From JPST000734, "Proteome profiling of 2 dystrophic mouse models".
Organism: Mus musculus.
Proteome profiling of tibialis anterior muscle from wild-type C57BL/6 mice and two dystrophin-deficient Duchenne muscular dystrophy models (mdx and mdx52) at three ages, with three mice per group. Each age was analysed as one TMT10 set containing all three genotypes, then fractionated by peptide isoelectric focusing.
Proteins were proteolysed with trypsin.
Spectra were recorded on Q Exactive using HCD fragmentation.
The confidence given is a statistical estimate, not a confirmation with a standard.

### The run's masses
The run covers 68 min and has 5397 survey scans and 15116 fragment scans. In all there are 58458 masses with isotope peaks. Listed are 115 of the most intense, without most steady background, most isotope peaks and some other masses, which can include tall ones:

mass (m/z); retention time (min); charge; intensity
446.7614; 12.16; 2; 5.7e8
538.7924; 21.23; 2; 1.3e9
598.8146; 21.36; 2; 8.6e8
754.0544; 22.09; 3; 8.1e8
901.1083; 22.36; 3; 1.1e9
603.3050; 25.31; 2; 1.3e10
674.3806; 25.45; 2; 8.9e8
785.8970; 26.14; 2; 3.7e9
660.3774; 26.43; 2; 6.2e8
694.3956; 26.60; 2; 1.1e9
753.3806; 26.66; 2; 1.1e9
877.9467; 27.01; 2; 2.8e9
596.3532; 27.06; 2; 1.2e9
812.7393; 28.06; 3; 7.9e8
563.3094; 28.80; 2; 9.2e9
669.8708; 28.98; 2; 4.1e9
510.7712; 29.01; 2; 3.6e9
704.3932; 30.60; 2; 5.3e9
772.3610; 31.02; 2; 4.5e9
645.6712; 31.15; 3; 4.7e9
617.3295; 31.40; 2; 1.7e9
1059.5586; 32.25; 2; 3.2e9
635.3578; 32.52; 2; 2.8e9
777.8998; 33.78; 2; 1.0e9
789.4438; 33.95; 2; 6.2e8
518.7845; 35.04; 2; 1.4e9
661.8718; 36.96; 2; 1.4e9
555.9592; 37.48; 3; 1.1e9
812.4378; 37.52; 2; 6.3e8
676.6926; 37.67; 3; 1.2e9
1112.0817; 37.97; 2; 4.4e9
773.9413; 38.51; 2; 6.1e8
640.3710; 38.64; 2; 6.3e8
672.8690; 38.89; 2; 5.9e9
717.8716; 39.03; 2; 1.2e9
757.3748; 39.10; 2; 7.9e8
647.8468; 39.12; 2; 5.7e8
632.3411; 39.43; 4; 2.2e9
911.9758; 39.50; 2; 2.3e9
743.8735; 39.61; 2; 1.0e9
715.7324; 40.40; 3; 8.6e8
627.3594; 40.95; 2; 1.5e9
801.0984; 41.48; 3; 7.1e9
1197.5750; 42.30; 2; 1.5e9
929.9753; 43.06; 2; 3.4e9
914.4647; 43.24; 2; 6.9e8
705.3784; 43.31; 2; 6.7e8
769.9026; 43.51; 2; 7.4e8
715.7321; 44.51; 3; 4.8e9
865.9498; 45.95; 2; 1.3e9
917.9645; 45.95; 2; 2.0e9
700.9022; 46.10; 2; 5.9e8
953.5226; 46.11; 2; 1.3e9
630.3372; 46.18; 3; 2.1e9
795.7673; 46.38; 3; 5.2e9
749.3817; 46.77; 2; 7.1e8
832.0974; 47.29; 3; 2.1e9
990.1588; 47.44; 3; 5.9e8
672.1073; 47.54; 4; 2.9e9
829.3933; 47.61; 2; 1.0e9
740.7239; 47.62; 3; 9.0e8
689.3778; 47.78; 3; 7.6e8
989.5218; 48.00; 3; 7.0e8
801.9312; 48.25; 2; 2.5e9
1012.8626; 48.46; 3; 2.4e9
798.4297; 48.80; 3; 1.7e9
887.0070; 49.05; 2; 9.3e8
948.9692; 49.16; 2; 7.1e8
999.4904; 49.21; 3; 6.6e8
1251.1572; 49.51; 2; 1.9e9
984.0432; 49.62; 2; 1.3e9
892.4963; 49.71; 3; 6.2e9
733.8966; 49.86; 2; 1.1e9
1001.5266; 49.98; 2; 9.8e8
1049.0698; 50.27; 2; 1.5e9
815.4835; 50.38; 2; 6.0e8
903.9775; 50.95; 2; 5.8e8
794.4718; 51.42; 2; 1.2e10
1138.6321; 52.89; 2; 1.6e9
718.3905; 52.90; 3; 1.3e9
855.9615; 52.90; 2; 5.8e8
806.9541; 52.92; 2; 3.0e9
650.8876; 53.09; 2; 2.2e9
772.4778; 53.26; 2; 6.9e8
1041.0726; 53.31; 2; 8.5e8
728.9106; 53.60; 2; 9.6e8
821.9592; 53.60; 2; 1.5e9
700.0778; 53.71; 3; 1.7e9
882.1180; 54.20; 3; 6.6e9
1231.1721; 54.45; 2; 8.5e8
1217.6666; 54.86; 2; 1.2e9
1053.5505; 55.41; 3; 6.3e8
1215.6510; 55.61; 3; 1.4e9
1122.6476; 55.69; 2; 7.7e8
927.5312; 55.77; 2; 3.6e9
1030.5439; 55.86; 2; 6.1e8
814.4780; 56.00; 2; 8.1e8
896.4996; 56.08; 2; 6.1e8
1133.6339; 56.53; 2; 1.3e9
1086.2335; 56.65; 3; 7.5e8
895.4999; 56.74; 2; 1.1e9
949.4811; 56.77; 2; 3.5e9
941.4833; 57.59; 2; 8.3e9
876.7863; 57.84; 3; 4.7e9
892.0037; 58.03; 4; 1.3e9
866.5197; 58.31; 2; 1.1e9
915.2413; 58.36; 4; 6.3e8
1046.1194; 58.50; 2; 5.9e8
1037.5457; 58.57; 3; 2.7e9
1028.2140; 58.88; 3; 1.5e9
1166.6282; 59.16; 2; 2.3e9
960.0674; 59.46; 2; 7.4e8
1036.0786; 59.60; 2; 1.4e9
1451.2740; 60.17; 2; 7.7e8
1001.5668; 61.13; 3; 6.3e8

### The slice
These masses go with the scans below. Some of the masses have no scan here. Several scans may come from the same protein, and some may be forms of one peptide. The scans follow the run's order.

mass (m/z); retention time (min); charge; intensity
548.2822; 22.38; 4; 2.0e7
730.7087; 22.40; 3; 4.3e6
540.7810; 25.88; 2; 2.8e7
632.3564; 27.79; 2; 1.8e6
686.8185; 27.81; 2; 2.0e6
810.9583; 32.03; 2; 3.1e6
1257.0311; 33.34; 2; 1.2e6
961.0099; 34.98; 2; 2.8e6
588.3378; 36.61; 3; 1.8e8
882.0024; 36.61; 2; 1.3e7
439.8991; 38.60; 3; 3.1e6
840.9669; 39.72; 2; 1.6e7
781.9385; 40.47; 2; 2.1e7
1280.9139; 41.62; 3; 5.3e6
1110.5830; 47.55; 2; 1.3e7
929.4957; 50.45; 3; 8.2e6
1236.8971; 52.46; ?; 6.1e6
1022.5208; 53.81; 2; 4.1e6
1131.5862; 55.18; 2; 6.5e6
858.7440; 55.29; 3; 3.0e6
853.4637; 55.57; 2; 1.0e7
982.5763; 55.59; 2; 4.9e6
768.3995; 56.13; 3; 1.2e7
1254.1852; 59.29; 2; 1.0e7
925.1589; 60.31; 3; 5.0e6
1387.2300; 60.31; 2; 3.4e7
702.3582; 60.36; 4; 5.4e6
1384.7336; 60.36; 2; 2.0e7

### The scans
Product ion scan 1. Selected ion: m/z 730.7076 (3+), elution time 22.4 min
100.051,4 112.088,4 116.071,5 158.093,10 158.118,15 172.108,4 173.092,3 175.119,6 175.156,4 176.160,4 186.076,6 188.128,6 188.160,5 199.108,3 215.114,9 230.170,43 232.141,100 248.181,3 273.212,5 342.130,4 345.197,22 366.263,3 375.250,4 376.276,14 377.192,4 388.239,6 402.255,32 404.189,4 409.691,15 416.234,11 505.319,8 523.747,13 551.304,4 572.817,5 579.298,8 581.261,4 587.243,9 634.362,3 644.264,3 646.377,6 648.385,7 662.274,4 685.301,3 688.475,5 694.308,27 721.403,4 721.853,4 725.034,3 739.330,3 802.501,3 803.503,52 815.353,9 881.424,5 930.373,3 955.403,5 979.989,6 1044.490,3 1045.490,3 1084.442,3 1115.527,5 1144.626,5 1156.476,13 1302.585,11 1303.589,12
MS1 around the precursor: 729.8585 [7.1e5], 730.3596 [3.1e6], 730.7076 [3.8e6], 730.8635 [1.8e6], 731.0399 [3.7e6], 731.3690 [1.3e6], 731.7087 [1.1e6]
Leading candidate: [TMT6plex]-TK[TMT6plex]DPEDLDREEGN[Deamidated]GR
Conf.: 99%
From: Nexilin (Nexn, Q7TPW1)
Fragment assignments: 112.088: imm. R-NH3; 158.093: y1-NH3; 175.119: y1; 215.114: y2-NH3; 230.170: cleaved tag; 232.141: y2; 342.130: internal DPE; 402.255: b3^2; 404.189: y4; 409.691: y7^2; 523.747: y9^2; 572.817: b6^2; 581.261: y10^2; 644.264: y6-H2O; 662.274: y6; 685.301: y12-H2O^2; 688.475: b2; 694.308: y12^2; 725.034: precursor-NH3^3; 803.503: b3; 979.989: b13^2; 1144.626: b6

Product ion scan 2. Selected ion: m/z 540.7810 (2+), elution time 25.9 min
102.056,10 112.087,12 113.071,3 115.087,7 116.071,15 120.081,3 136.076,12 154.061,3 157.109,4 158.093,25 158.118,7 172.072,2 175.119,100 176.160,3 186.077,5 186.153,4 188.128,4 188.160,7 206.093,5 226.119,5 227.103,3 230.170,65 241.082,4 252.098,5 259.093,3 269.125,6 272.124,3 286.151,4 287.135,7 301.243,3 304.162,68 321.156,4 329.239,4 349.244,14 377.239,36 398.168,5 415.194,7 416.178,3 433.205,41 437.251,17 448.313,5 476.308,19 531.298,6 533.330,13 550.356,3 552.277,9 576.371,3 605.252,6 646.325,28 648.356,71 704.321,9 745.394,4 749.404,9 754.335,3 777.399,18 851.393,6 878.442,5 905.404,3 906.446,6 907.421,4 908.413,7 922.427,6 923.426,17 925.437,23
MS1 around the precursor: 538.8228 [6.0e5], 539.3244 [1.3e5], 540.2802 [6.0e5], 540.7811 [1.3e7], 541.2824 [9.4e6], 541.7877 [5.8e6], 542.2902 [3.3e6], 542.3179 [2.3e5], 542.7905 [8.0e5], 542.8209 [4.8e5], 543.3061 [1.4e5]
Leading candidate: [TMT6plex]-FVGDEER
Conf.: 99%
From: EPM2A-interacting protein 1 (Epm2aip1, Q8VEH5)
Fragment assignments: 102.056: imm. E; 112.087: imm. R-NH3; 120.081: imm. F; 157.109: y1-H2O; 158.093: y1-NH3; 175.119: y1; 230.170: cleaved tag; 241.082: internal EE-H2O; 259.093: internal EE; 272.124: internal VGD; 286.151: y2-H2O; 287.135: y2-NH3; 304.162: y2; 349.244: a1; 377.239: b1; 415.194: y3-H2O; 416.178: y3-NH3; 433.205: y3; 448.313: a2; 476.308: b2; 533.330: b3; 605.252: y5; 648.356: b4; 704.321: y6; 749.404: a5; 777.399: b5; 878.442: a6; 906.446: b6

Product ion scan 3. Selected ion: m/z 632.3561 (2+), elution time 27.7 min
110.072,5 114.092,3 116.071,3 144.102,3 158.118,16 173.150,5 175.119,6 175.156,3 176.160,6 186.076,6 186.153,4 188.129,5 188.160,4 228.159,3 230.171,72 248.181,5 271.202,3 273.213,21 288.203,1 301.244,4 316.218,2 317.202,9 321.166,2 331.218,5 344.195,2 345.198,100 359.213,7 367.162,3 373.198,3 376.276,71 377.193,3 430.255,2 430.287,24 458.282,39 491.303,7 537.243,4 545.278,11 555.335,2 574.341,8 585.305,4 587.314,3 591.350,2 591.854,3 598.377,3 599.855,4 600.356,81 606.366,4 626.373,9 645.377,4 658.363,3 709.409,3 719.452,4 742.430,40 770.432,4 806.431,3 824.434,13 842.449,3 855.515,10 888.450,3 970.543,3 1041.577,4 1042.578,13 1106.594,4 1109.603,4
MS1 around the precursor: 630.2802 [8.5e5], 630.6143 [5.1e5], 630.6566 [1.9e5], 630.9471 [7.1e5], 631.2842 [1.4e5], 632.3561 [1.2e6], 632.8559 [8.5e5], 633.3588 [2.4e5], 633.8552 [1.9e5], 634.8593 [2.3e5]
Leading candidate: [TMT6plex]-DLPAM[Oxidation]DK[TMT6plex]
Conf.: 98%
From: Dysferlin (Dysf, Q9ESD7)
Fragment assignments: 230.171: cleaved tag; 317.202: a1; 345.198: b1; 376.276: y1; 430.287: a2; 458.282: b2; 491.303: y2; 555.335: b3; 574.341: y3-CH4SO; 598.377: a4; 600.356: precursor-CH4SO^2; 626.373: b4; 645.377: y4-CH4SO; 709.409: b5-CH4SO; 742.430: y5-CH4SO; 806.431: y5; 824.434: b6-CH4SO; 855.515: y6-CH4SO

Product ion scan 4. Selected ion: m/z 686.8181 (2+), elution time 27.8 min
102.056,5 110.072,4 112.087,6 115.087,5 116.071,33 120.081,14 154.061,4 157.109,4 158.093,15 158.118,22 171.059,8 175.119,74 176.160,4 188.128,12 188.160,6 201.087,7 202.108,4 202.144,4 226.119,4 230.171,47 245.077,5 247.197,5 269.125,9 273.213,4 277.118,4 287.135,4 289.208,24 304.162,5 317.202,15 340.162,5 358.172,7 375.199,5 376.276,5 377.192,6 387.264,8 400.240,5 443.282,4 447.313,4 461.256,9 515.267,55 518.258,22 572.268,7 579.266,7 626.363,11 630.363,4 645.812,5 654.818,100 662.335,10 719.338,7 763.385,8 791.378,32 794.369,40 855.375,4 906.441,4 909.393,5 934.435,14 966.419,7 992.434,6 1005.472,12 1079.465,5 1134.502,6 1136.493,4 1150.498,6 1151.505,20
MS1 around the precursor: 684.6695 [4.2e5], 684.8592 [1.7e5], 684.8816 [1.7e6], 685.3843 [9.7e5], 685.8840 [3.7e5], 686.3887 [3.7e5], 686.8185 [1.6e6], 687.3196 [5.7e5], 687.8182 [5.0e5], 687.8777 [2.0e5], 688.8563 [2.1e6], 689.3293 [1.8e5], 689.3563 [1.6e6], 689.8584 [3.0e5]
Leading candidate: [TMT6plex]-SM[Oxidation]DFEE[Methyl]AER
Conf.: 90%
From: Thioredoxin-like protein 1 (Txnl1, Q8CDN6)
Fragment assignments: 102.056: imm. E; 112.087: imm. R-NH3; 120.081: imm. F; 157.109: y1-H2O; 158.093: y1-NH3; 175.119: y1; 230.171: cleaved tag; 287.135: y2-NH3; 289.208: a1; 304.162: y2; 317.202: b1; 358.172: y3-NH3; 375.199: y3; 400.240: b2-CH4SO; 515.267: b3-CH4SO; 518.258: y4; 579.266: b3; 654.818: precursor-CH4SO^2; 662.335: b4-CH4SO; 791.378: b5-CH4SO; 794.369: y6; 855.375: b5; 909.393: y7; 934.435: b6-CH4SO; 992.434: y8-CH4SO; 1005.472: b7-CH4SO

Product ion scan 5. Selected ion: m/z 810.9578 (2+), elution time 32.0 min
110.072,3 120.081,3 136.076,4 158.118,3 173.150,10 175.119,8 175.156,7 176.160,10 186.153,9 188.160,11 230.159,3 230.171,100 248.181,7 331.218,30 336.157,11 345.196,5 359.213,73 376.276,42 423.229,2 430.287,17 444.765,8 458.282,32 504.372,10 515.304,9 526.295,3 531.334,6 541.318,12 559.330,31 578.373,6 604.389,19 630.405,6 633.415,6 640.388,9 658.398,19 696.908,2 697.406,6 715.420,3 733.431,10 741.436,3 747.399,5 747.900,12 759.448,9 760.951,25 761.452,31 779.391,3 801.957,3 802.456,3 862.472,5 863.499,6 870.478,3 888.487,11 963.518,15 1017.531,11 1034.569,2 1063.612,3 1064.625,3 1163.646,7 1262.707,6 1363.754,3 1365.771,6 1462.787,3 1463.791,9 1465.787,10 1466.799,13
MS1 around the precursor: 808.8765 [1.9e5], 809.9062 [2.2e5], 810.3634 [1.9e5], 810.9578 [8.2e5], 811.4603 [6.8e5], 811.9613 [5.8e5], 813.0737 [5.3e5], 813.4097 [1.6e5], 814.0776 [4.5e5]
Leading candidate: no peptide assigned

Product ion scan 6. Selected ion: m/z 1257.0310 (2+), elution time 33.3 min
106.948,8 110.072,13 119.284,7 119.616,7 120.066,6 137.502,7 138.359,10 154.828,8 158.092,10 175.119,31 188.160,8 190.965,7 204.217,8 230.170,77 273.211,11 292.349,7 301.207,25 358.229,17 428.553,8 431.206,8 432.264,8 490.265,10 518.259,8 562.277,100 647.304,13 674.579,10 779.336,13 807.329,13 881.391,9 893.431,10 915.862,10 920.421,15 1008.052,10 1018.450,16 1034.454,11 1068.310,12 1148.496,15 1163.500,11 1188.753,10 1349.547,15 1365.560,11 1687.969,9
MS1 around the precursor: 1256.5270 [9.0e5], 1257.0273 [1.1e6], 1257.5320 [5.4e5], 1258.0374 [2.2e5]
Leading candidate: [TMT6plex]-AGC[Carbamidomethyl]EC[Carbamidomethyl]LNESDEHGFDNC[Carbamidomethyl]LR with an M+1 precursor
Conf.: 99%
From: Thioredoxin-like protein 1 (Txnl1, Q8CDN6)
Fragment assignments: 110.072: imm. H; 158.092: y1-NH3; 175.119: y1; 230.170: cleaved tag; 273.211: a1; 301.207: b1; 358.229: b2; 431.206: y3-NH3; 490.265: a3; 518.259: b3; 562.277: y4; 647.304: b4; 779.336: a5; 807.329: b5; 881.391: y7; 920.421: b6; 1018.450: y8; 1034.454: b7; 1163.500: b8; 1349.547: y11; 1365.560: b10

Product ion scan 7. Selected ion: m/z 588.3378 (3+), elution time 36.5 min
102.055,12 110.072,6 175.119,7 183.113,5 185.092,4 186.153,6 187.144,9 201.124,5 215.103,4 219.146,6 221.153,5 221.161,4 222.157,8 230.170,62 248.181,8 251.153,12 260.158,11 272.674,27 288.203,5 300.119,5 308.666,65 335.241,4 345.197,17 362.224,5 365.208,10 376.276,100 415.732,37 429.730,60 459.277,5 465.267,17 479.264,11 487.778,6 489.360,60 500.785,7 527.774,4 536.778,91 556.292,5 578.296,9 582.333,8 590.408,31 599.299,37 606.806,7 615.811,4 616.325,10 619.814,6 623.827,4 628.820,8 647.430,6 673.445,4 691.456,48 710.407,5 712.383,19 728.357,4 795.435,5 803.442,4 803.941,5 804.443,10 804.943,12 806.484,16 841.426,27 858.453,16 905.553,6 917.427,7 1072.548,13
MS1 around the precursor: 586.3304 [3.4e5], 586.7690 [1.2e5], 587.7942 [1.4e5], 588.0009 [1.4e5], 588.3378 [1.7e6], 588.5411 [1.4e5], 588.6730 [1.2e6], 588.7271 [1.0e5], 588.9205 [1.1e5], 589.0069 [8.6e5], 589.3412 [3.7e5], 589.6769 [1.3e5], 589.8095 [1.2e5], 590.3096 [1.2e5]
Leading candidate: [TMT6plex]-DRDLEVDTTLK[TMT6plex]
Conf.: 99%
From: Collagen alpha-1(I) chain (Col1a1, P11087)
Fragment assignments: 102.055: imm. E; 215.103: internal VD; 230.170: cleaved tag; 251.153: b2^2; 308.666: b3^2; 345.197: b1; 365.208: b4^2; 376.276: y1; 429.730: b5^2; 479.264: b6^2; 489.360: y2; 527.774: b7-H2O^2; 536.778: b7^2; 578.296: b8-H2O^2; 582.333: precursor-H2O^3; 590.408: y3; 599.299: b3-NH3; 616.325: b3; 628.820: b9-H2O^2; 673.445: y4-H2O; 691.456: y4; 712.383: b4-NH3; 806.484: y5; 841.426: b5-NH3; 858.453: b5; 905.553: y6; 1072.548: b7

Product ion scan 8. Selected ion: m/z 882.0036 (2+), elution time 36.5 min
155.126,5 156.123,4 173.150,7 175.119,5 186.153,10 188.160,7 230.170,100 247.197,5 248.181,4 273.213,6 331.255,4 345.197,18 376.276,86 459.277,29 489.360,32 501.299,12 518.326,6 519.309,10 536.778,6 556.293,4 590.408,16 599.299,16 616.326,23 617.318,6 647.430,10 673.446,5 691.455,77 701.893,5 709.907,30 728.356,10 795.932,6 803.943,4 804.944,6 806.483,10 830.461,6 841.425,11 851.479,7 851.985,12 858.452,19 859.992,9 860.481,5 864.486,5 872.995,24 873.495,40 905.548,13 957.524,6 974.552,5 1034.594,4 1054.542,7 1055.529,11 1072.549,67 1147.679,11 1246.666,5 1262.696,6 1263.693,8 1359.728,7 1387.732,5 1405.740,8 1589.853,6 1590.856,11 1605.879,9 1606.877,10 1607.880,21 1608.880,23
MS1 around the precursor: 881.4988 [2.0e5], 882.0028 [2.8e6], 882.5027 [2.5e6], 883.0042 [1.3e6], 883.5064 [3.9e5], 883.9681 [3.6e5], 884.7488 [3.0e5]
Same neutral mass as scan 7, at another charge and at about the same time. Shared peaks include scan 7's b7, b7^2, y1, y2, y3, y4, y5 and y6.
Leading candidate: [TMT6plex]-DRDLEVDTTLK[TMT6plex]
Conf.: 99%
From: Collagen alpha-1(I) chain (Col1a1, P11087)
Fragment assignments: 230.170: cleaved tag; 345.197: b1; 376.276: y1; 489.360: y2; 501.299: b2; 536.778: b7^2; 590.408: y3; 599.299: b3-NH3; 616.326: b3; 673.446: y4-H2O; 691.455: y4; 709.907: y10^2; 806.483: y5; 830.461: a5; 841.425: b5-NH3; 858.452: b5; 872.995: precursor-H2O^2; 873.495: precursor-NH3^2; 905.548: y6; 957.524: b6; 1034.594: y7; 1054.542: b7-H2O; 1055.529: b7-NH3; 1072.549: b7; 1147.679: y8; 1262.696: y9; 1263.693: y9 isotope; 1359.728: a10; 1387.732: b10

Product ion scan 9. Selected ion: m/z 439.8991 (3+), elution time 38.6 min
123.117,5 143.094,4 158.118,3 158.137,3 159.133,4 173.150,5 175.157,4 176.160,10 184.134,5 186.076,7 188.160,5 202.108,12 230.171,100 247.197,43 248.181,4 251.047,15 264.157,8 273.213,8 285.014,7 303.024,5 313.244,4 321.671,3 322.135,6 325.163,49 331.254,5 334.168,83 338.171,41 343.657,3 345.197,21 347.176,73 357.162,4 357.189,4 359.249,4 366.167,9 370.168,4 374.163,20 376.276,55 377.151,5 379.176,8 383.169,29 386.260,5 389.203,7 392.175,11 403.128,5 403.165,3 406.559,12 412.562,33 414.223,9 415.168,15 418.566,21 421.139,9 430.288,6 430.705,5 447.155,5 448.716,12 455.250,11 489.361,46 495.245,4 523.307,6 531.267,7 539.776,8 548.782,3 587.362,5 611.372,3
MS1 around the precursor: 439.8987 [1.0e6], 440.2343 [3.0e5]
Leading candidate: [TMT6plex]-DLM[Oxidation]ADLK[TMT6plex] with a calcium ion in place of two protons (+37.947 Da) (unlocalised)
Conf.: 90%
From: Annexin A6 (Anxa6, P14824)
Fragment assignments: 230.171: cleaved tag; 321.671: y3^2; 345.197: b1; 357.189: y4^2; 359.249: y1-NH3; 376.276: y1; 418.566: precursor-CH4SO^3; 430.288: a2; 430.705: y5^2; 489.361: y2

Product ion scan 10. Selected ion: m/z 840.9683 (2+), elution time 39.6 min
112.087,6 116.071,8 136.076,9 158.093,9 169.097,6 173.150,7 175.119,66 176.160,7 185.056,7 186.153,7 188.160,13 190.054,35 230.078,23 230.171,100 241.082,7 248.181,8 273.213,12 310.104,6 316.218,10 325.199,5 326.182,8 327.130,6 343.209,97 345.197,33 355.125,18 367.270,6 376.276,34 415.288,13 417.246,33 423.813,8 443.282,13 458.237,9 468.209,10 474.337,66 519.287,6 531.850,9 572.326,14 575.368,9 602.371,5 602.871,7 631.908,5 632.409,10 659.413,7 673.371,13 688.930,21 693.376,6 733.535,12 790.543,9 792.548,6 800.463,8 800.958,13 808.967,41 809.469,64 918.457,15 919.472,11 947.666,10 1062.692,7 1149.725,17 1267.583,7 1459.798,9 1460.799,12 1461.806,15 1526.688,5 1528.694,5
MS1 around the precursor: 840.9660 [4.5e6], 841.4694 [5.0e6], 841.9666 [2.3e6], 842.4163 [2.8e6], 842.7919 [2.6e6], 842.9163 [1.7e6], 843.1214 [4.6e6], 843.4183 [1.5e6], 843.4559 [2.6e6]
Leading candidate: [Acetyl]-M[Oxidation]DNLSDTLK[TMT6plex]K[TMT6plex]
Conf.: 90%
From: Rap1 GTPase-GDP dissociation stimulator 1 (Rap1gds1, E9Q912)
Fragment assignments: 190.054: b1; 230.171: cleaved tag; 241.082: b2-CH4SO; 355.125: b3-CH4SO; 376.276: y1; 468.209: b4-CH4SO; 531.850: y5^2; 575.368: y6^2; 631.908: y7^2; 688.930: y8^2; 733.535: y2; 808.967: precursor-CH4SO^2; 809.469: precursor-CH4SO^2 isotope; 947.666: y4; 1062.692: y5; 1149.725: y6

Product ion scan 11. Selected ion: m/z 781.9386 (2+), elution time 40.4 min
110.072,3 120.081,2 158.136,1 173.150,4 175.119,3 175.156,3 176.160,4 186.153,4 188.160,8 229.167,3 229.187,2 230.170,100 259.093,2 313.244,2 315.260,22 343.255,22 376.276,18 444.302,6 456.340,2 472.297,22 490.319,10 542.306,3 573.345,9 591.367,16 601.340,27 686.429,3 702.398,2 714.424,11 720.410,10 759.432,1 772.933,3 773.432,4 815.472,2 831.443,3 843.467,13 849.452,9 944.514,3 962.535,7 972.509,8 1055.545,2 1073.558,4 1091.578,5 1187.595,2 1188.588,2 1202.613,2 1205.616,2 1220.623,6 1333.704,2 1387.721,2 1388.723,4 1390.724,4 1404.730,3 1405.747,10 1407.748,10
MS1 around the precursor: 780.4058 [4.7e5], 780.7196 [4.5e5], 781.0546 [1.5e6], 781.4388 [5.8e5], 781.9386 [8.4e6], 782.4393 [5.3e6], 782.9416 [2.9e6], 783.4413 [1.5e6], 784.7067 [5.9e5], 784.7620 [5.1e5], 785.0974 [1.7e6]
Leading candidate: [TMT6plex]-IEELEETNK[TMT6plex]
Conf.: 99%
From: Filamin-A-interacting protein 1 (Filip1, Q9CS72)
Fragment assignments: 230.170: cleaved tag; 259.093: internal EE; 315.260: a1; 343.255: b1; 376.276: y1; 444.302: a2; 472.297: b2; 490.319: y2; 573.345: a3; 591.367: y3; 601.340: b3; 686.429: a4; 702.398: y4-H2O; 714.424: b4; 720.410: y4; 772.933: precursor-H2O^2; 773.432: precursor-NH3^2; 815.472: a5; 831.443: y5-H2O; 843.467: b5; 849.452: y5; 944.514: a6; 962.535: y6; 972.509: b6; 1055.545: b7-H2O; 1073.558: b7; 1091.578: y7; 1187.595: b8; 1188.588: b8 isotope; 1202.613: y8-H2O; 1220.623: y8

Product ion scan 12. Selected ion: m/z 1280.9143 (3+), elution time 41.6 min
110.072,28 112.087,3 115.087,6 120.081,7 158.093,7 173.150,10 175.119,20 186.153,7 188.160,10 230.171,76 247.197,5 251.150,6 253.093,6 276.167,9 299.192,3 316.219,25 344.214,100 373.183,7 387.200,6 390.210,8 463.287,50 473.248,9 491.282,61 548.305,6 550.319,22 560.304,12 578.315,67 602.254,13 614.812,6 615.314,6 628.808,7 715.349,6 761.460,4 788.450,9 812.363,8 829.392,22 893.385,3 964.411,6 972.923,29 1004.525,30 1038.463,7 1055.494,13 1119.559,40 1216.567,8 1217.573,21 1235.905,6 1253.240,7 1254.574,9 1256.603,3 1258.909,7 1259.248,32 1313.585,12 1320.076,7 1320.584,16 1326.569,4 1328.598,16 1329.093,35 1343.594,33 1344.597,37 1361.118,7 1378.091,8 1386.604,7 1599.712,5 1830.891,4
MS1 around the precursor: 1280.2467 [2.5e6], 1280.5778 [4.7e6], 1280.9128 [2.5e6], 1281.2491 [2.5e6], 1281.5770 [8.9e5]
Leading candidate: [TMT6plex]-NFSPLTDDHLFQADRENSDSSNPENQNM[Oxidation]NTR with an M+2 precursor
Conf.: 85%
From: Protein phosphatase 1 regulatory subunit 3A (Ppp1r3a, Q99MR9)
Fragment assignments: 110.072: imm. H; 112.087: imm. R-NH3; 120.081: imm. F; 158.093: y1-NH3; 175.119: y1; 230.171: cleaved tag; 251.150: internal HL; 253.093: internal DH; 276.167: y2; 316.219: a1; 344.214: b1; 373.183: y3-NH3; 390.210: y3; 463.287: a2; 473.248: y4-CH4SO; 491.282: b2; 550.319: a3; 560.304: b3-H2O; 578.315: b3; 628.808: b9^2; 715.349: y6-CH4SO; 788.450: b5; 829.392: y7-CH4SO; 893.385: y7; 1004.525: b7; 1055.494: y9-CH4SO; 1119.559: b8; 1216.567: b19^2; 1256.603: b9; 1258.909: precursor-CH4SO^3; 1259.248: precursor-CH4SO^3 isotope; 1343.594: y12-CH4SO; 1344.597: y12-CH4SO isotope; 1830.891: b14

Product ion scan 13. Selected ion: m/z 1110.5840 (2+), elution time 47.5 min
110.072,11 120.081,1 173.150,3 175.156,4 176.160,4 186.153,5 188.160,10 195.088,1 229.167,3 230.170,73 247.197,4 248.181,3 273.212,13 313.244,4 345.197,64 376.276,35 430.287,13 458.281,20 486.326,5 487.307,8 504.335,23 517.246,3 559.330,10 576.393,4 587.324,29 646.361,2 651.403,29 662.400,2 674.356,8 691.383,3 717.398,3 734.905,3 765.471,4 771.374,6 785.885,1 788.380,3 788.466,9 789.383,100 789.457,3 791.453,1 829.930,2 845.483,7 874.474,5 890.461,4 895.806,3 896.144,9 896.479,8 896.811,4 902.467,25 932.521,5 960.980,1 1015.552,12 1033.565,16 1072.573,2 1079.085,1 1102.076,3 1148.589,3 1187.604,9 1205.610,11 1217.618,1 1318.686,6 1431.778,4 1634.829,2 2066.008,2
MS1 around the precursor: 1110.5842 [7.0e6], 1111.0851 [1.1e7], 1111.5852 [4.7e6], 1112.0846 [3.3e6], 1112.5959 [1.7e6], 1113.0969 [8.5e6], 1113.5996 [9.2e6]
Leading candidate: [TMT6plex]-DLESDIIGDTSGHFQK[TMT6plex]
Conf.: 99%
From: Annexin A6 (Anxa6, P14824)
Fragment assignments: 110.072: imm. H; 120.081: imm. F; 195.088: internal GH; 230.170: cleaved tag; 345.197: b1; 376.276: y1; 430.287: a2; 458.281: b2; 486.326: y2-H2O; 487.307: y2-NH3; 504.335: y2; 559.330: a3; 587.324: b3; 646.361: a4; 651.403: y3; 674.356: b4; 771.374: b5-H2O; 788.466: y4; 789.383: b5; 845.483: y5; 874.474: a6; 902.467: b6; 932.521: y6; 1015.552: b7; 1033.565: y7; 1072.573: b8; 1102.076: precursor-NH3^2; 1148.589: y8; 1187.604: b9; 1205.610: y9; 1318.686: y10; 1431.778: y11

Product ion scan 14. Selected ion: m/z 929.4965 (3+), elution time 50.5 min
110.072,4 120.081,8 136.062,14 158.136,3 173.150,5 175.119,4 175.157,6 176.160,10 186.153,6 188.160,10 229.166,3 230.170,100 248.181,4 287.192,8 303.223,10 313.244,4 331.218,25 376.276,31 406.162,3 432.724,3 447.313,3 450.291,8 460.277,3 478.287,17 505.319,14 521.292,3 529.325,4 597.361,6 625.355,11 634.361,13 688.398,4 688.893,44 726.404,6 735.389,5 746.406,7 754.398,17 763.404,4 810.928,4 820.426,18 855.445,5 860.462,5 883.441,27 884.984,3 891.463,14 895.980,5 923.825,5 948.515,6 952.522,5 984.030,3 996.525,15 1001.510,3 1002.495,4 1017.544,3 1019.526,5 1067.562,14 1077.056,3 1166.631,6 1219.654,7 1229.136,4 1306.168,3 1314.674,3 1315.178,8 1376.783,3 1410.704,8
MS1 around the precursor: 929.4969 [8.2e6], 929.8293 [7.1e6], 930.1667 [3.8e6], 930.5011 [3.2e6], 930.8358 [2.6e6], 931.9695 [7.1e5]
Leading candidate: [TMT6plex]-TFFEELAVEDK[TMT6plex]QAGEEEK[TMT6plex]
Conf.: 99%
From: ATP-binding cassette sub-family F member 1 (Abcf1, Q6P542)
Fragment assignments: 120.081: imm. F; 230.170: cleaved tag; 303.223: a1; 331.218: b1; 376.276: y1; 406.162: internal FEE; 450.291: a2; 460.277: b2-H2O; 478.287: b2; 505.319: y2; 597.361: a3; 625.355: b3; 634.361: y3; 688.893: y8^2; 726.404: a4; 746.406: y9^2; 754.398: b4; 763.404: y4; 810.928: y10^2; 820.426: y5; 855.445: a5; 860.462: y11^2; 883.441: b5; 891.463: y6; 895.980: y12^2; 923.825: precursor-NH3^3; 948.515: b12^2; 952.522: y13^2; 984.030: b13^2; 996.525: b6; 1001.510: y7-H2O; 1002.495: y7-NH3; 1019.526: y7; 1067.562: b7; 1077.056: b15^2; 1166.631: b8; 1376.783: y8; 1410.704: b10

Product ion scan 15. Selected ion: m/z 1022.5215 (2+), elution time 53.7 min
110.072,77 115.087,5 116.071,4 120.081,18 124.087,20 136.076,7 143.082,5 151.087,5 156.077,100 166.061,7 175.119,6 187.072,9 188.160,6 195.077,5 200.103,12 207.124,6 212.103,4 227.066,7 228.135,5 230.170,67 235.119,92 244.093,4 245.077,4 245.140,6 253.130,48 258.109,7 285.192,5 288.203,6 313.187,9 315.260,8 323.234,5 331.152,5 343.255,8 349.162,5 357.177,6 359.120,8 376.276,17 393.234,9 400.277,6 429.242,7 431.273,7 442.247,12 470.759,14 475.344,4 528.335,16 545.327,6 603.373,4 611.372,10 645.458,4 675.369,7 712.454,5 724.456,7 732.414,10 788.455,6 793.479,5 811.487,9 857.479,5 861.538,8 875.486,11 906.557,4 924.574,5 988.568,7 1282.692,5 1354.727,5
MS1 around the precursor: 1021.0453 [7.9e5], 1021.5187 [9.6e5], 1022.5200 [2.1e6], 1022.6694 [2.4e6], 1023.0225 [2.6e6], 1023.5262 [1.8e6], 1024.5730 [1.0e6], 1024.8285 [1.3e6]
Leading candidate: [TMT6plex]-LGQM[Oxidation]LSIQDDAFINPH
Conf.: 99%
From: Atypical kinase COQ8A, mitochondrial (Coq8a, Q60936)
Fragment assignments: 110.072: imm. H; 120.081: imm. F; 156.077: y1; 230.170: cleaved tag; 235.119: y2-H2O; 253.130: y2; 315.260: a1; 343.255: b1; 349.162: y3-H2O; 357.177: internal IQD; 359.120: internal QDD; 400.277: b2; 528.335: b3; 611.372: b4-CH4SO; 675.369: b4; 724.456: b5-CH4SO; 788.455: b5; 811.487: b6-CH4SO; 857.479: b6-H2O; 875.486: b6; 924.574: b7-CH4SO; 988.568: b7; 1282.692: b10-CH4SO

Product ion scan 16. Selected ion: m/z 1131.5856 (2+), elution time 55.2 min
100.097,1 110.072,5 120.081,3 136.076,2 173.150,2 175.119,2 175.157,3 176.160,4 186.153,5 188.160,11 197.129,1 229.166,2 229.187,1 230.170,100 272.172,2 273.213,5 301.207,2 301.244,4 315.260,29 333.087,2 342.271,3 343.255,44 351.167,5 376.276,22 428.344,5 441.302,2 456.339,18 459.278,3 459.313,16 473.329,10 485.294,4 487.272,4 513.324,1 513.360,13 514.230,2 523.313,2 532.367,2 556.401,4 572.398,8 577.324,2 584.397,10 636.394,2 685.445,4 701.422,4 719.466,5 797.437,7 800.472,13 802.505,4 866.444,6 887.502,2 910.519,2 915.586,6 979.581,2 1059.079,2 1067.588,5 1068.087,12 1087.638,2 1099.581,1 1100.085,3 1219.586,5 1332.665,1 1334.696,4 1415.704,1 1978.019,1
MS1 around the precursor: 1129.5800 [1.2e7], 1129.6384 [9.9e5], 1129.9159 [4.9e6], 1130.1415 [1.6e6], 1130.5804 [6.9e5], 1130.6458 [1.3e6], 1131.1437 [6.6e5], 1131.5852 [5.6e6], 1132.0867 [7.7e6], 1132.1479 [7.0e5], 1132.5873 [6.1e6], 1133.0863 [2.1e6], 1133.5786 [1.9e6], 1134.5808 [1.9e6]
Leading candidate: [TMT6plex]-IIGATDSC[Carbamidomethyl]GDLM[Oxidation]FLM[Oxidation]K[TMT6plex]
Conf.: 99%
From: Chromobox protein homolog 5 (Cbx5, Q61686)
Fragment assignments: 120.081: imm. F; 230.170: cleaved tag; 315.260: a1; 333.087: internal C[Carbamidomethyl]GD; 343.255: b1; 376.276: y1; 428.344: a2; 456.339: b2; 459.313: y2-CH4SO; 513.360: b3; 523.313: y2; 556.401: a4; 572.398: y3-CH4SO; 584.397: b4; 636.394: y3; 685.445: b5; 719.466: y4-CH4SO; 800.472: b6; 887.502: b7; 979.581: y6-CH4SO; 1099.581: precursor-CH4SO^2; 1100.085: precursor-CH4SO^2 isotope; 1219.586: b10; 1332.665: b11; 1415.704: b12-CH4SO

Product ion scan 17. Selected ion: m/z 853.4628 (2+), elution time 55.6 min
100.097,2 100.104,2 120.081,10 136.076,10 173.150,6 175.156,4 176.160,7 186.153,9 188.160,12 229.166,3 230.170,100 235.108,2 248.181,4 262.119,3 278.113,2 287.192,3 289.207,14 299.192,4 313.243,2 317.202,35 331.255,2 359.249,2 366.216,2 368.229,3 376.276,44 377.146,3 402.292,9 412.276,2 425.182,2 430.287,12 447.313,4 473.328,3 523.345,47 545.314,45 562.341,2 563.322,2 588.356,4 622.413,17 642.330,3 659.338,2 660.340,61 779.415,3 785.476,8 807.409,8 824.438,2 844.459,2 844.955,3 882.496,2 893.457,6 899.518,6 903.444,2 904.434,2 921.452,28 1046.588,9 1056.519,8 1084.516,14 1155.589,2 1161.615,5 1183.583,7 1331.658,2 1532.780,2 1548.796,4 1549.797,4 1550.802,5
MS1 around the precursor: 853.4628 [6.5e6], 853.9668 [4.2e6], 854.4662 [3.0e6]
Leading candidate: [TMT6plex]-SLDDFNYVFK[TMT6plex]
Conf.: 99%
From: Polyunsaturated fatty acid lipoxygenase ALOX15 (Alox15, P39654)
Fragment assignments: 120.081: imm. F; 136.076: imm. Y; 230.170: cleaved tag; 262.119: internal FN; 278.113: internal NY; 289.207: a1; 317.202: b1; 359.249: y1-NH3; 376.276: y1; 377.146: internal DFN; 402.292: a2; 412.276: b2-H2O; 425.182: internal FNY; 430.287: b2; 523.345: y2; 545.314: b3; 622.413: y3; 642.330: b4-H2O; 660.340: b4; 779.415: a5; 785.476: y4; 807.409: b5; 844.459: precursor-H2O^2; 844.955: precursor-NH3^2; 882.496: y5-NH3; 893.457: a6; 899.518: y5; 903.444: b6-H2O; 921.452: b6; 1046.588: y6; 1056.519: a7; 1084.516: b7; 1155.589: a8; 1161.615: y7; 1183.583: b8

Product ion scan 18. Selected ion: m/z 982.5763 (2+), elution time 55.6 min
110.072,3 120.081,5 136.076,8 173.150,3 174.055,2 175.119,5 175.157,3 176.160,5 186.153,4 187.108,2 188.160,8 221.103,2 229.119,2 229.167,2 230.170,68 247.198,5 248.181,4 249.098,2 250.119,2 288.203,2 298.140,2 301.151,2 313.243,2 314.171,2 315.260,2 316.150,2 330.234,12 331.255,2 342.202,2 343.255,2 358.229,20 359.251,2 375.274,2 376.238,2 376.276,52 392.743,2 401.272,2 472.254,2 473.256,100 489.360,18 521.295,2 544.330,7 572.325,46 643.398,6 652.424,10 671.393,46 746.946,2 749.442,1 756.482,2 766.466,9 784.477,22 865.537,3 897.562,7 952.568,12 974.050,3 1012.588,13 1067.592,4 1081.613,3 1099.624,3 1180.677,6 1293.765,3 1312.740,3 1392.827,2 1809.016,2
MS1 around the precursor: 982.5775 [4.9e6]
Leading candidate: [TMT6plex]-QDVVILDSVNYIK[TMT6plex]
Conf.: 99%
From: Protein KTI12 homolog (Kti12, Q9D1R2)
Fragment assignments: 136.076: imm. Y; 187.108: internal SV; 229.119: internal LD; 230.170: cleaved tag; 298.140: internal LDS-H2O; 301.151: internal SVN; 314.171: internal DVV; 316.150: internal LDS; 330.234: a1; 342.202: internal ILD; 358.229: b1; 359.251: y1-NH3; 376.276: y1; 473.256: b2; 489.360: y2; 544.330: a3; 572.325: b3; 643.398: a4; 652.424: y3; 671.393: b4; 749.442: y4-NH3; 756.482: a5; 766.466: y4; 784.477: b5; 865.537: y5; 897.562: b6; 952.568: y6; 1012.588: b7; 1067.592: y7; 1081.613: b8-H2O; 1099.624: b8; 1180.677: y8; 1293.765: y9; 1312.740: b10; 1392.827: y10

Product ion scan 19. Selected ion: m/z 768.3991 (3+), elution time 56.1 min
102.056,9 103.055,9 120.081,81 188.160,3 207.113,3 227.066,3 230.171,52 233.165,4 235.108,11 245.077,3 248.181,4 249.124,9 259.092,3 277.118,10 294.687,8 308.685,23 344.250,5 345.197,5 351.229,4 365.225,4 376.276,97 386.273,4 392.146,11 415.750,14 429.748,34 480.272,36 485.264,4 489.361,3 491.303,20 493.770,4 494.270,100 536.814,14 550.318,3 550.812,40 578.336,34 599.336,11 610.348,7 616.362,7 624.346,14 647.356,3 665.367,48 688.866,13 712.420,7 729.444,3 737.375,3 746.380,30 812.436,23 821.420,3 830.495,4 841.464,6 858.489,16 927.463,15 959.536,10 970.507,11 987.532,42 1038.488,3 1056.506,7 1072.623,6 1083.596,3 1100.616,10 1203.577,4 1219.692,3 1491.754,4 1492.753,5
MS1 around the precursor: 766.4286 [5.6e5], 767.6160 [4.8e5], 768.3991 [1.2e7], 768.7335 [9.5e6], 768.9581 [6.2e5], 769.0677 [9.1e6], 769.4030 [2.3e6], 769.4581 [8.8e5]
Leading candidate: [TMT6plex]-RTEIEEIFEDFSSDK[TMT6plex]
Conf.: 99%
From: 1-phosphatidylinositol 4,5-bisphosphate phosphodiesterase delta-4 (Plcd4, Q8K3R3)
Fragment assignments: 102.056: imm. E; 120.081: imm. F; 207.113: internal FS-CO; 227.066: internal ED-H2O; 230.171: cleaved tag; 235.108: internal FS; 245.077: internal ED; 249.124: internal FE-CO; 259.092: internal EE; 277.118: internal FE; 308.685: b3^2; 365.225: b4^2; 376.276: y1; 386.273: b1; 392.146: internal FED; 429.748: b5^2; 485.264: b6-H2O^2; 491.303: y2; 494.270: b6^2; 550.812: b7^2; 578.336: y3; 599.336: b3-NH3; 616.362: b3; 624.346: b8^2; 647.356: y4-H2O; 665.367: y4; 688.866: b9^2; 712.420: b4-NH3; 729.444: b4; 737.375: b10-H2O^2; 746.380: b10^2; 812.436: y5; 830.495: a5; 841.464: b5-NH3; 858.489: b5; 927.463: y6; 959.536: a6; 970.507: b6-NH3; 987.532: b6; 1038.488: y7-H2O; 1056.506: y7; 1072.623: a7; 1083.596: b7-NH3; 1100.616: b7; 1203.577: y8; 1491.754: b10; 1492.753: b10 isotope

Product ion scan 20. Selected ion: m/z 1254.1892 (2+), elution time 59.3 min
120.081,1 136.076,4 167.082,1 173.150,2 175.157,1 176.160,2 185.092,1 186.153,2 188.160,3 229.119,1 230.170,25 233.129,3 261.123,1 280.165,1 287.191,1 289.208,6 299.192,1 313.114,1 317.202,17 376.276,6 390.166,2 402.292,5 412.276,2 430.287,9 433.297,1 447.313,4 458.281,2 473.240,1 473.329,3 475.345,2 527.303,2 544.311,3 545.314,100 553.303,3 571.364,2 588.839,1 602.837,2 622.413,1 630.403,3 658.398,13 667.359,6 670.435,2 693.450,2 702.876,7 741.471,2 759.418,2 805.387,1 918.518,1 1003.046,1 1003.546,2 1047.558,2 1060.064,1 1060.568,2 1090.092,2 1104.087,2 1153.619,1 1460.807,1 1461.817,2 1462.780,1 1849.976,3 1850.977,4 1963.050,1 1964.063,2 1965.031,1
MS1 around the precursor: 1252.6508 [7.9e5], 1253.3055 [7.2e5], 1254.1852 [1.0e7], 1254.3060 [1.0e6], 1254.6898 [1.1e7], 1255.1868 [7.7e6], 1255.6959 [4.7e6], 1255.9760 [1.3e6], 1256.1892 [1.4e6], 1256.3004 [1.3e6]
Leading candidate: [TMT6plex]-SLDIPYEYLRPSLVENSVAI
Conf.: 90%
From: Polyunsaturated fatty acid lipoxygenase ALOX15 (Alox15, P39654)
Fragment assignments: 136.076: imm. Y; 167.082: internal PS-H2O; 185.092: internal PS; 229.119: internal LD; 230.170: cleaved tag; 233.129: internal PY-CO; 261.123: internal PY; 289.208: a1; 317.202: b1; 390.166: internal PYE; 402.292: a2; 412.276: b2-H2O; 430.287: b2; 527.303: b3-H2O; 545.314: b3; 630.403: a4; 658.398: b4; 918.518: b6; 1003.046: b15^2; 1003.546: b15^2 isotope; 1047.558: b7; 1060.064: b16^2; 1060.568: b16^2 isotope; 1460.807: y13; 1461.817: y13 isotope; 1462.780: b10-NH3; 1849.976: y16; 1850.977: y16 isotope; 1963.050: y17; 1964.063: y17 isotope

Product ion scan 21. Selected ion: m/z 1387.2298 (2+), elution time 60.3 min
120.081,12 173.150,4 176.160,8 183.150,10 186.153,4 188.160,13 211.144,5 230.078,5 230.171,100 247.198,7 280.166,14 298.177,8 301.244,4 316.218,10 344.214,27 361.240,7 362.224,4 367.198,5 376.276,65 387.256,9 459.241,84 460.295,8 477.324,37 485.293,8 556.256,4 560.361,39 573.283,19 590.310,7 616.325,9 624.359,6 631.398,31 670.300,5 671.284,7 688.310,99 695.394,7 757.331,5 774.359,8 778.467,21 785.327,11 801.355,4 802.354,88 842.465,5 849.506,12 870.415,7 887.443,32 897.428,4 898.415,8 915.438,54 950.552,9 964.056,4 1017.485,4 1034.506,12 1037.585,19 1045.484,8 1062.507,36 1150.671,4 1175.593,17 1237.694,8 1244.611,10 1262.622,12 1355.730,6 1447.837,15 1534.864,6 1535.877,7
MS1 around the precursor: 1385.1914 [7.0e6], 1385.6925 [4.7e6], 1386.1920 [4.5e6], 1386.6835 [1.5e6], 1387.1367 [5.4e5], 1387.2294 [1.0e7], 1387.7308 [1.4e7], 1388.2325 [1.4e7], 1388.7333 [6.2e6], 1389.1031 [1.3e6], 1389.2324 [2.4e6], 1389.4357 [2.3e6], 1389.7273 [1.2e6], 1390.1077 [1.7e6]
Leading candidate: [TMT6plex]-NDNDNIFLSPLSISTAFAM[Oxidation]TK[TMT6plex]
Conf.: 99%
From: Antithrombin-III (Serpinc1, P32261)
Fragment assignments: 120.081: imm. F; 183.150: internal PL-CO; 211.144: internal PL; 230.078: internal DN; 230.171: cleaved tag; 280.166: internal LSP-H2O; 298.177: internal LSP; 316.218: a1; 344.214: b1; 376.276: y1; 459.241: b2; 460.295: y2-NH3; 477.324: y2; 556.256: b3-NH3; 560.361: y3-CH4SO; 573.283: b3; 624.359: y3; 631.398: y4-CH4SO; 670.300: b4-H2O; 671.284: b4-NH3; 688.310: b4; 695.394: y4; 774.359: a5; 778.467: y5-CH4SO; 785.327: b5-NH3; 802.354: b5; 842.465: y5; 849.506: y6-CH4SO; 887.443: a6; 897.428: b6-H2O; 898.415: b6-NH3; 915.438: b6; 950.552: y7-CH4SO; 1034.506: a7; 1037.585: y8-CH4SO; 1045.484: b7-NH3; 1062.507: b7; 1150.671: y9-CH4SO; 1175.593: b8; 1237.694: y10-CH4SO; 1244.611: b9-H2O; 1262.622: b9; 1447.837: y12-CH4SO; 1534.864: y13-CH4SO; 1535.877: y13-CH4SO isotope

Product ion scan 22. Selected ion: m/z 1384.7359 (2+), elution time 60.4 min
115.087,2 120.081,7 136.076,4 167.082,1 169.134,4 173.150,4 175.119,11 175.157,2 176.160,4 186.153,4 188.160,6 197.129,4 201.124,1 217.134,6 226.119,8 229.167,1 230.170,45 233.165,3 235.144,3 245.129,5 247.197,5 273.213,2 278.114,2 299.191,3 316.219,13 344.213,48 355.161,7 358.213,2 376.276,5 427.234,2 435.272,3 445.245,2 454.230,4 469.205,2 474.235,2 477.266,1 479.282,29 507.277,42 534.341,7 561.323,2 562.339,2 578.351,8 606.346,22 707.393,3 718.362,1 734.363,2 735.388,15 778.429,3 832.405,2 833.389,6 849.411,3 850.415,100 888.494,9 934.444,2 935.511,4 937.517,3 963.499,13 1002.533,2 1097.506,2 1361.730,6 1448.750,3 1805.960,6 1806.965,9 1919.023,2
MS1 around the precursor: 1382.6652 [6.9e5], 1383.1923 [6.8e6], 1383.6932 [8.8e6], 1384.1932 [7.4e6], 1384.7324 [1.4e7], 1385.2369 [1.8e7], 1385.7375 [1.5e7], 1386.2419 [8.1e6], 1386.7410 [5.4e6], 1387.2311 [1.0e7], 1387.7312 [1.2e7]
Leading candidate: [TMT6plex]-NYVEDIPFLSPVYNPQEVFIR
Conf.: 99%
From: Lysophosphatidic acid phosphatase type 6 (Acp6, Q8BP40)
Fragment assignments: 120.081: imm. F; 136.076: imm. Y; 169.134: internal PV-CO; 175.119: y1; 197.129: internal PV; 201.124: internal LS; 217.134: internal PF-CO; 226.119: internal PQ; 230.170: cleaved tag; 245.129: internal PF; 278.114: internal YN; 316.219: a1; 344.213: b1; 355.161: internal PQE; 358.213: internal IPF; 435.272: y3; 445.245: internal PFLS; 454.230: internal PQEV; 469.205: internal NPQE; 474.235: internal PVYN; 479.282: a2; 507.277: b2; 534.341: y4; 578.351: a3; 606.346: b3; 707.393: a4; 718.362: b4-NH3; 735.388: b4; 832.405: b5-H2O; 833.389: b5-NH3; 850.415: b5; 888.494: y7; 963.499: b6; 1002.533: y8; 1361.730: y11; 1448.750: y12; 1805.960: y15; 1806.965: y15 isotope

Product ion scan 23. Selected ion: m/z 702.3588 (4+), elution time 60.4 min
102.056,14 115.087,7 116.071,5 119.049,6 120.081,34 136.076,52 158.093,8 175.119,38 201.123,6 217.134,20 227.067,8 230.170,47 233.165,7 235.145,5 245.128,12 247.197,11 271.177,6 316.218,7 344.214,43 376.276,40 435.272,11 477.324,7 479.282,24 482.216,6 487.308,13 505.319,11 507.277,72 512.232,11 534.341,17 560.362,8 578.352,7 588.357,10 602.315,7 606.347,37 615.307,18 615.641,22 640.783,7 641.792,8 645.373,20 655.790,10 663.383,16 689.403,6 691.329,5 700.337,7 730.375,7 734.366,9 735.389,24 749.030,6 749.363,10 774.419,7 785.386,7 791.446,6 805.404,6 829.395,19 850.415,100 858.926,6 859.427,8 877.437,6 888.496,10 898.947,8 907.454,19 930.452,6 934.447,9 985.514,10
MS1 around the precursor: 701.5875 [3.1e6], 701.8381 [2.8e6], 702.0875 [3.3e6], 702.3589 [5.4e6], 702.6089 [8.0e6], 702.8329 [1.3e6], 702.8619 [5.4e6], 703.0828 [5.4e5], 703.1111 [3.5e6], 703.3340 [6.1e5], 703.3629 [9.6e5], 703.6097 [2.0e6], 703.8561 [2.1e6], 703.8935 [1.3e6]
Leading candidate: unknown

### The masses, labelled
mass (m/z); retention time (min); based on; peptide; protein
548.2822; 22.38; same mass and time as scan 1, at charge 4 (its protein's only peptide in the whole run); [TMT6plex]-TK[TMT6plex]DPEDLDREEGN[Deamidated]GR; Nexn (rests on one peptide)
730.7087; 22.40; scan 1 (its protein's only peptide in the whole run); [TMT6plex]-TK[TMT6plex]DPEDLDREEGN[Deamidated]GR; Nexn (rests on one peptide)
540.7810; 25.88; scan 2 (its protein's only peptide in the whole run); [TMT6plex]-FVGDEER; Epm2aip1 (rests on one peptide)
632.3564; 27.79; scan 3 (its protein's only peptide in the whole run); [TMT6plex]-DLPAM[Oxidation]DK[TMT6plex]; Dysf (rests on one peptide)
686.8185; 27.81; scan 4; [TMT6plex]-SM[Oxidation]DFEE[Methyl]AER; Txnl1
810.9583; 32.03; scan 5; not assigned; -
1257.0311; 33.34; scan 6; [TMT6plex]-AGC[Carbamidomethyl]EC[Carbamidomethyl]LNESDEHGFDNC[Carbamidomethyl]LR with an M+1 precursor; Txnl1
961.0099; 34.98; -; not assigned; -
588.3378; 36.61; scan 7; [TMT6plex]-DRDLEVDTTLK[TMT6plex]; Col1a1
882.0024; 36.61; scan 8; [TMT6plex]-DRDLEVDTTLK[TMT6plex]; Col1a1
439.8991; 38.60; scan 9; [TMT6plex]-DLM[Oxidation]ADLK[TMT6plex] with a calcium ion in place of two protons (+37.947 Da); the site is not settled; Anxa6
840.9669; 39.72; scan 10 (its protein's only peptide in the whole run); [Acetyl]-M[Oxidation]DNLSDTLK[TMT6plex]K[TMT6plex]; Rap1gds1 (rests on one peptide)
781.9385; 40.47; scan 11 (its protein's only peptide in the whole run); [TMT6plex]-IEELEETNK[TMT6plex]; Filip1 (rests on one peptide)
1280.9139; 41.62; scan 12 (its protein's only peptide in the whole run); [TMT6plex]-NFSPLTDDHLFQADRENSDSSNPENQNM[Oxidation]NTR with an M+2 precursor; Ppp1r3a (rests on one peptide)
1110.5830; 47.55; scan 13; [TMT6plex]-DLESDIIGDTSGHFQK[TMT6plex]; Anxa6
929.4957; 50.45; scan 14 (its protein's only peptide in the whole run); [TMT6plex]-TFFEELAVEDK[TMT6plex]QAGEEEK[TMT6plex]; Abcf1 (rests on one peptide)
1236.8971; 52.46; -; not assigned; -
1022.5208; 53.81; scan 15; [TMT6plex]-LGQM[Oxidation]LSIQDDAFINPH; Coq8a
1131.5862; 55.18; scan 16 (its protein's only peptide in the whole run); [TMT6plex]-IIGATDSC[Carbamidomethyl]GDLM[Oxidation]FLM[Oxidation]K[TMT6plex]; Cbx5 (rests on one peptide)
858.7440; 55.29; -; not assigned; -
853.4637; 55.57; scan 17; [TMT6plex]-SLDDFNYVFK[TMT6plex]; Alox15
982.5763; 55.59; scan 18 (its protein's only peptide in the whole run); [TMT6plex]-QDVVILDSVNYIK[TMT6plex]; Kti12 (rests on one peptide)
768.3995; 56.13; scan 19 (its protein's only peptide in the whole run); [TMT6plex]-RTEIEEIFEDFSSDK[TMT6plex]; Plcd4 (rests on one peptide)
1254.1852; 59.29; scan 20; [TMT6plex]-SLDIPYEYLRPSLVENSVAI; Alox15
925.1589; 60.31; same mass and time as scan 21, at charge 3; [TMT6plex]-NDNDNIFLSPLSISTAFAM[Oxidation]TK[TMT6plex]; Serpinc1
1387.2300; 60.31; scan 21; [TMT6plex]-NDNDNIFLSPLSISTAFAM[Oxidation]TK[TMT6plex]; Serpinc1
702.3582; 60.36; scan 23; not assigned; -
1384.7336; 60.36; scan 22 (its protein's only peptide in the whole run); [TMT6plex]-NYVEDIPFLSPVYNPQEVFIR; Acp6 (rests on one peptide)

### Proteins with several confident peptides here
- Scans 4 and 6: 2 peptides of Thioredoxin-like protein 1 (Txnl1, Q8CDN6). These scans cover residues 133-151 and 203-211 of its 289 residues.
- Scans 9 and 13: 2 peptides of Annexin A6 (Anxa6, P14824). These scans cover residues 141-156 and 412-418 of its 673 residues.
- Scans 17 and 20: 2 peptides of Polyunsaturated fatty acid lipoxygenase ALOX15 (Alox15, P39654). These scans cover residues 200-209 and 644-663 of its 663 residues.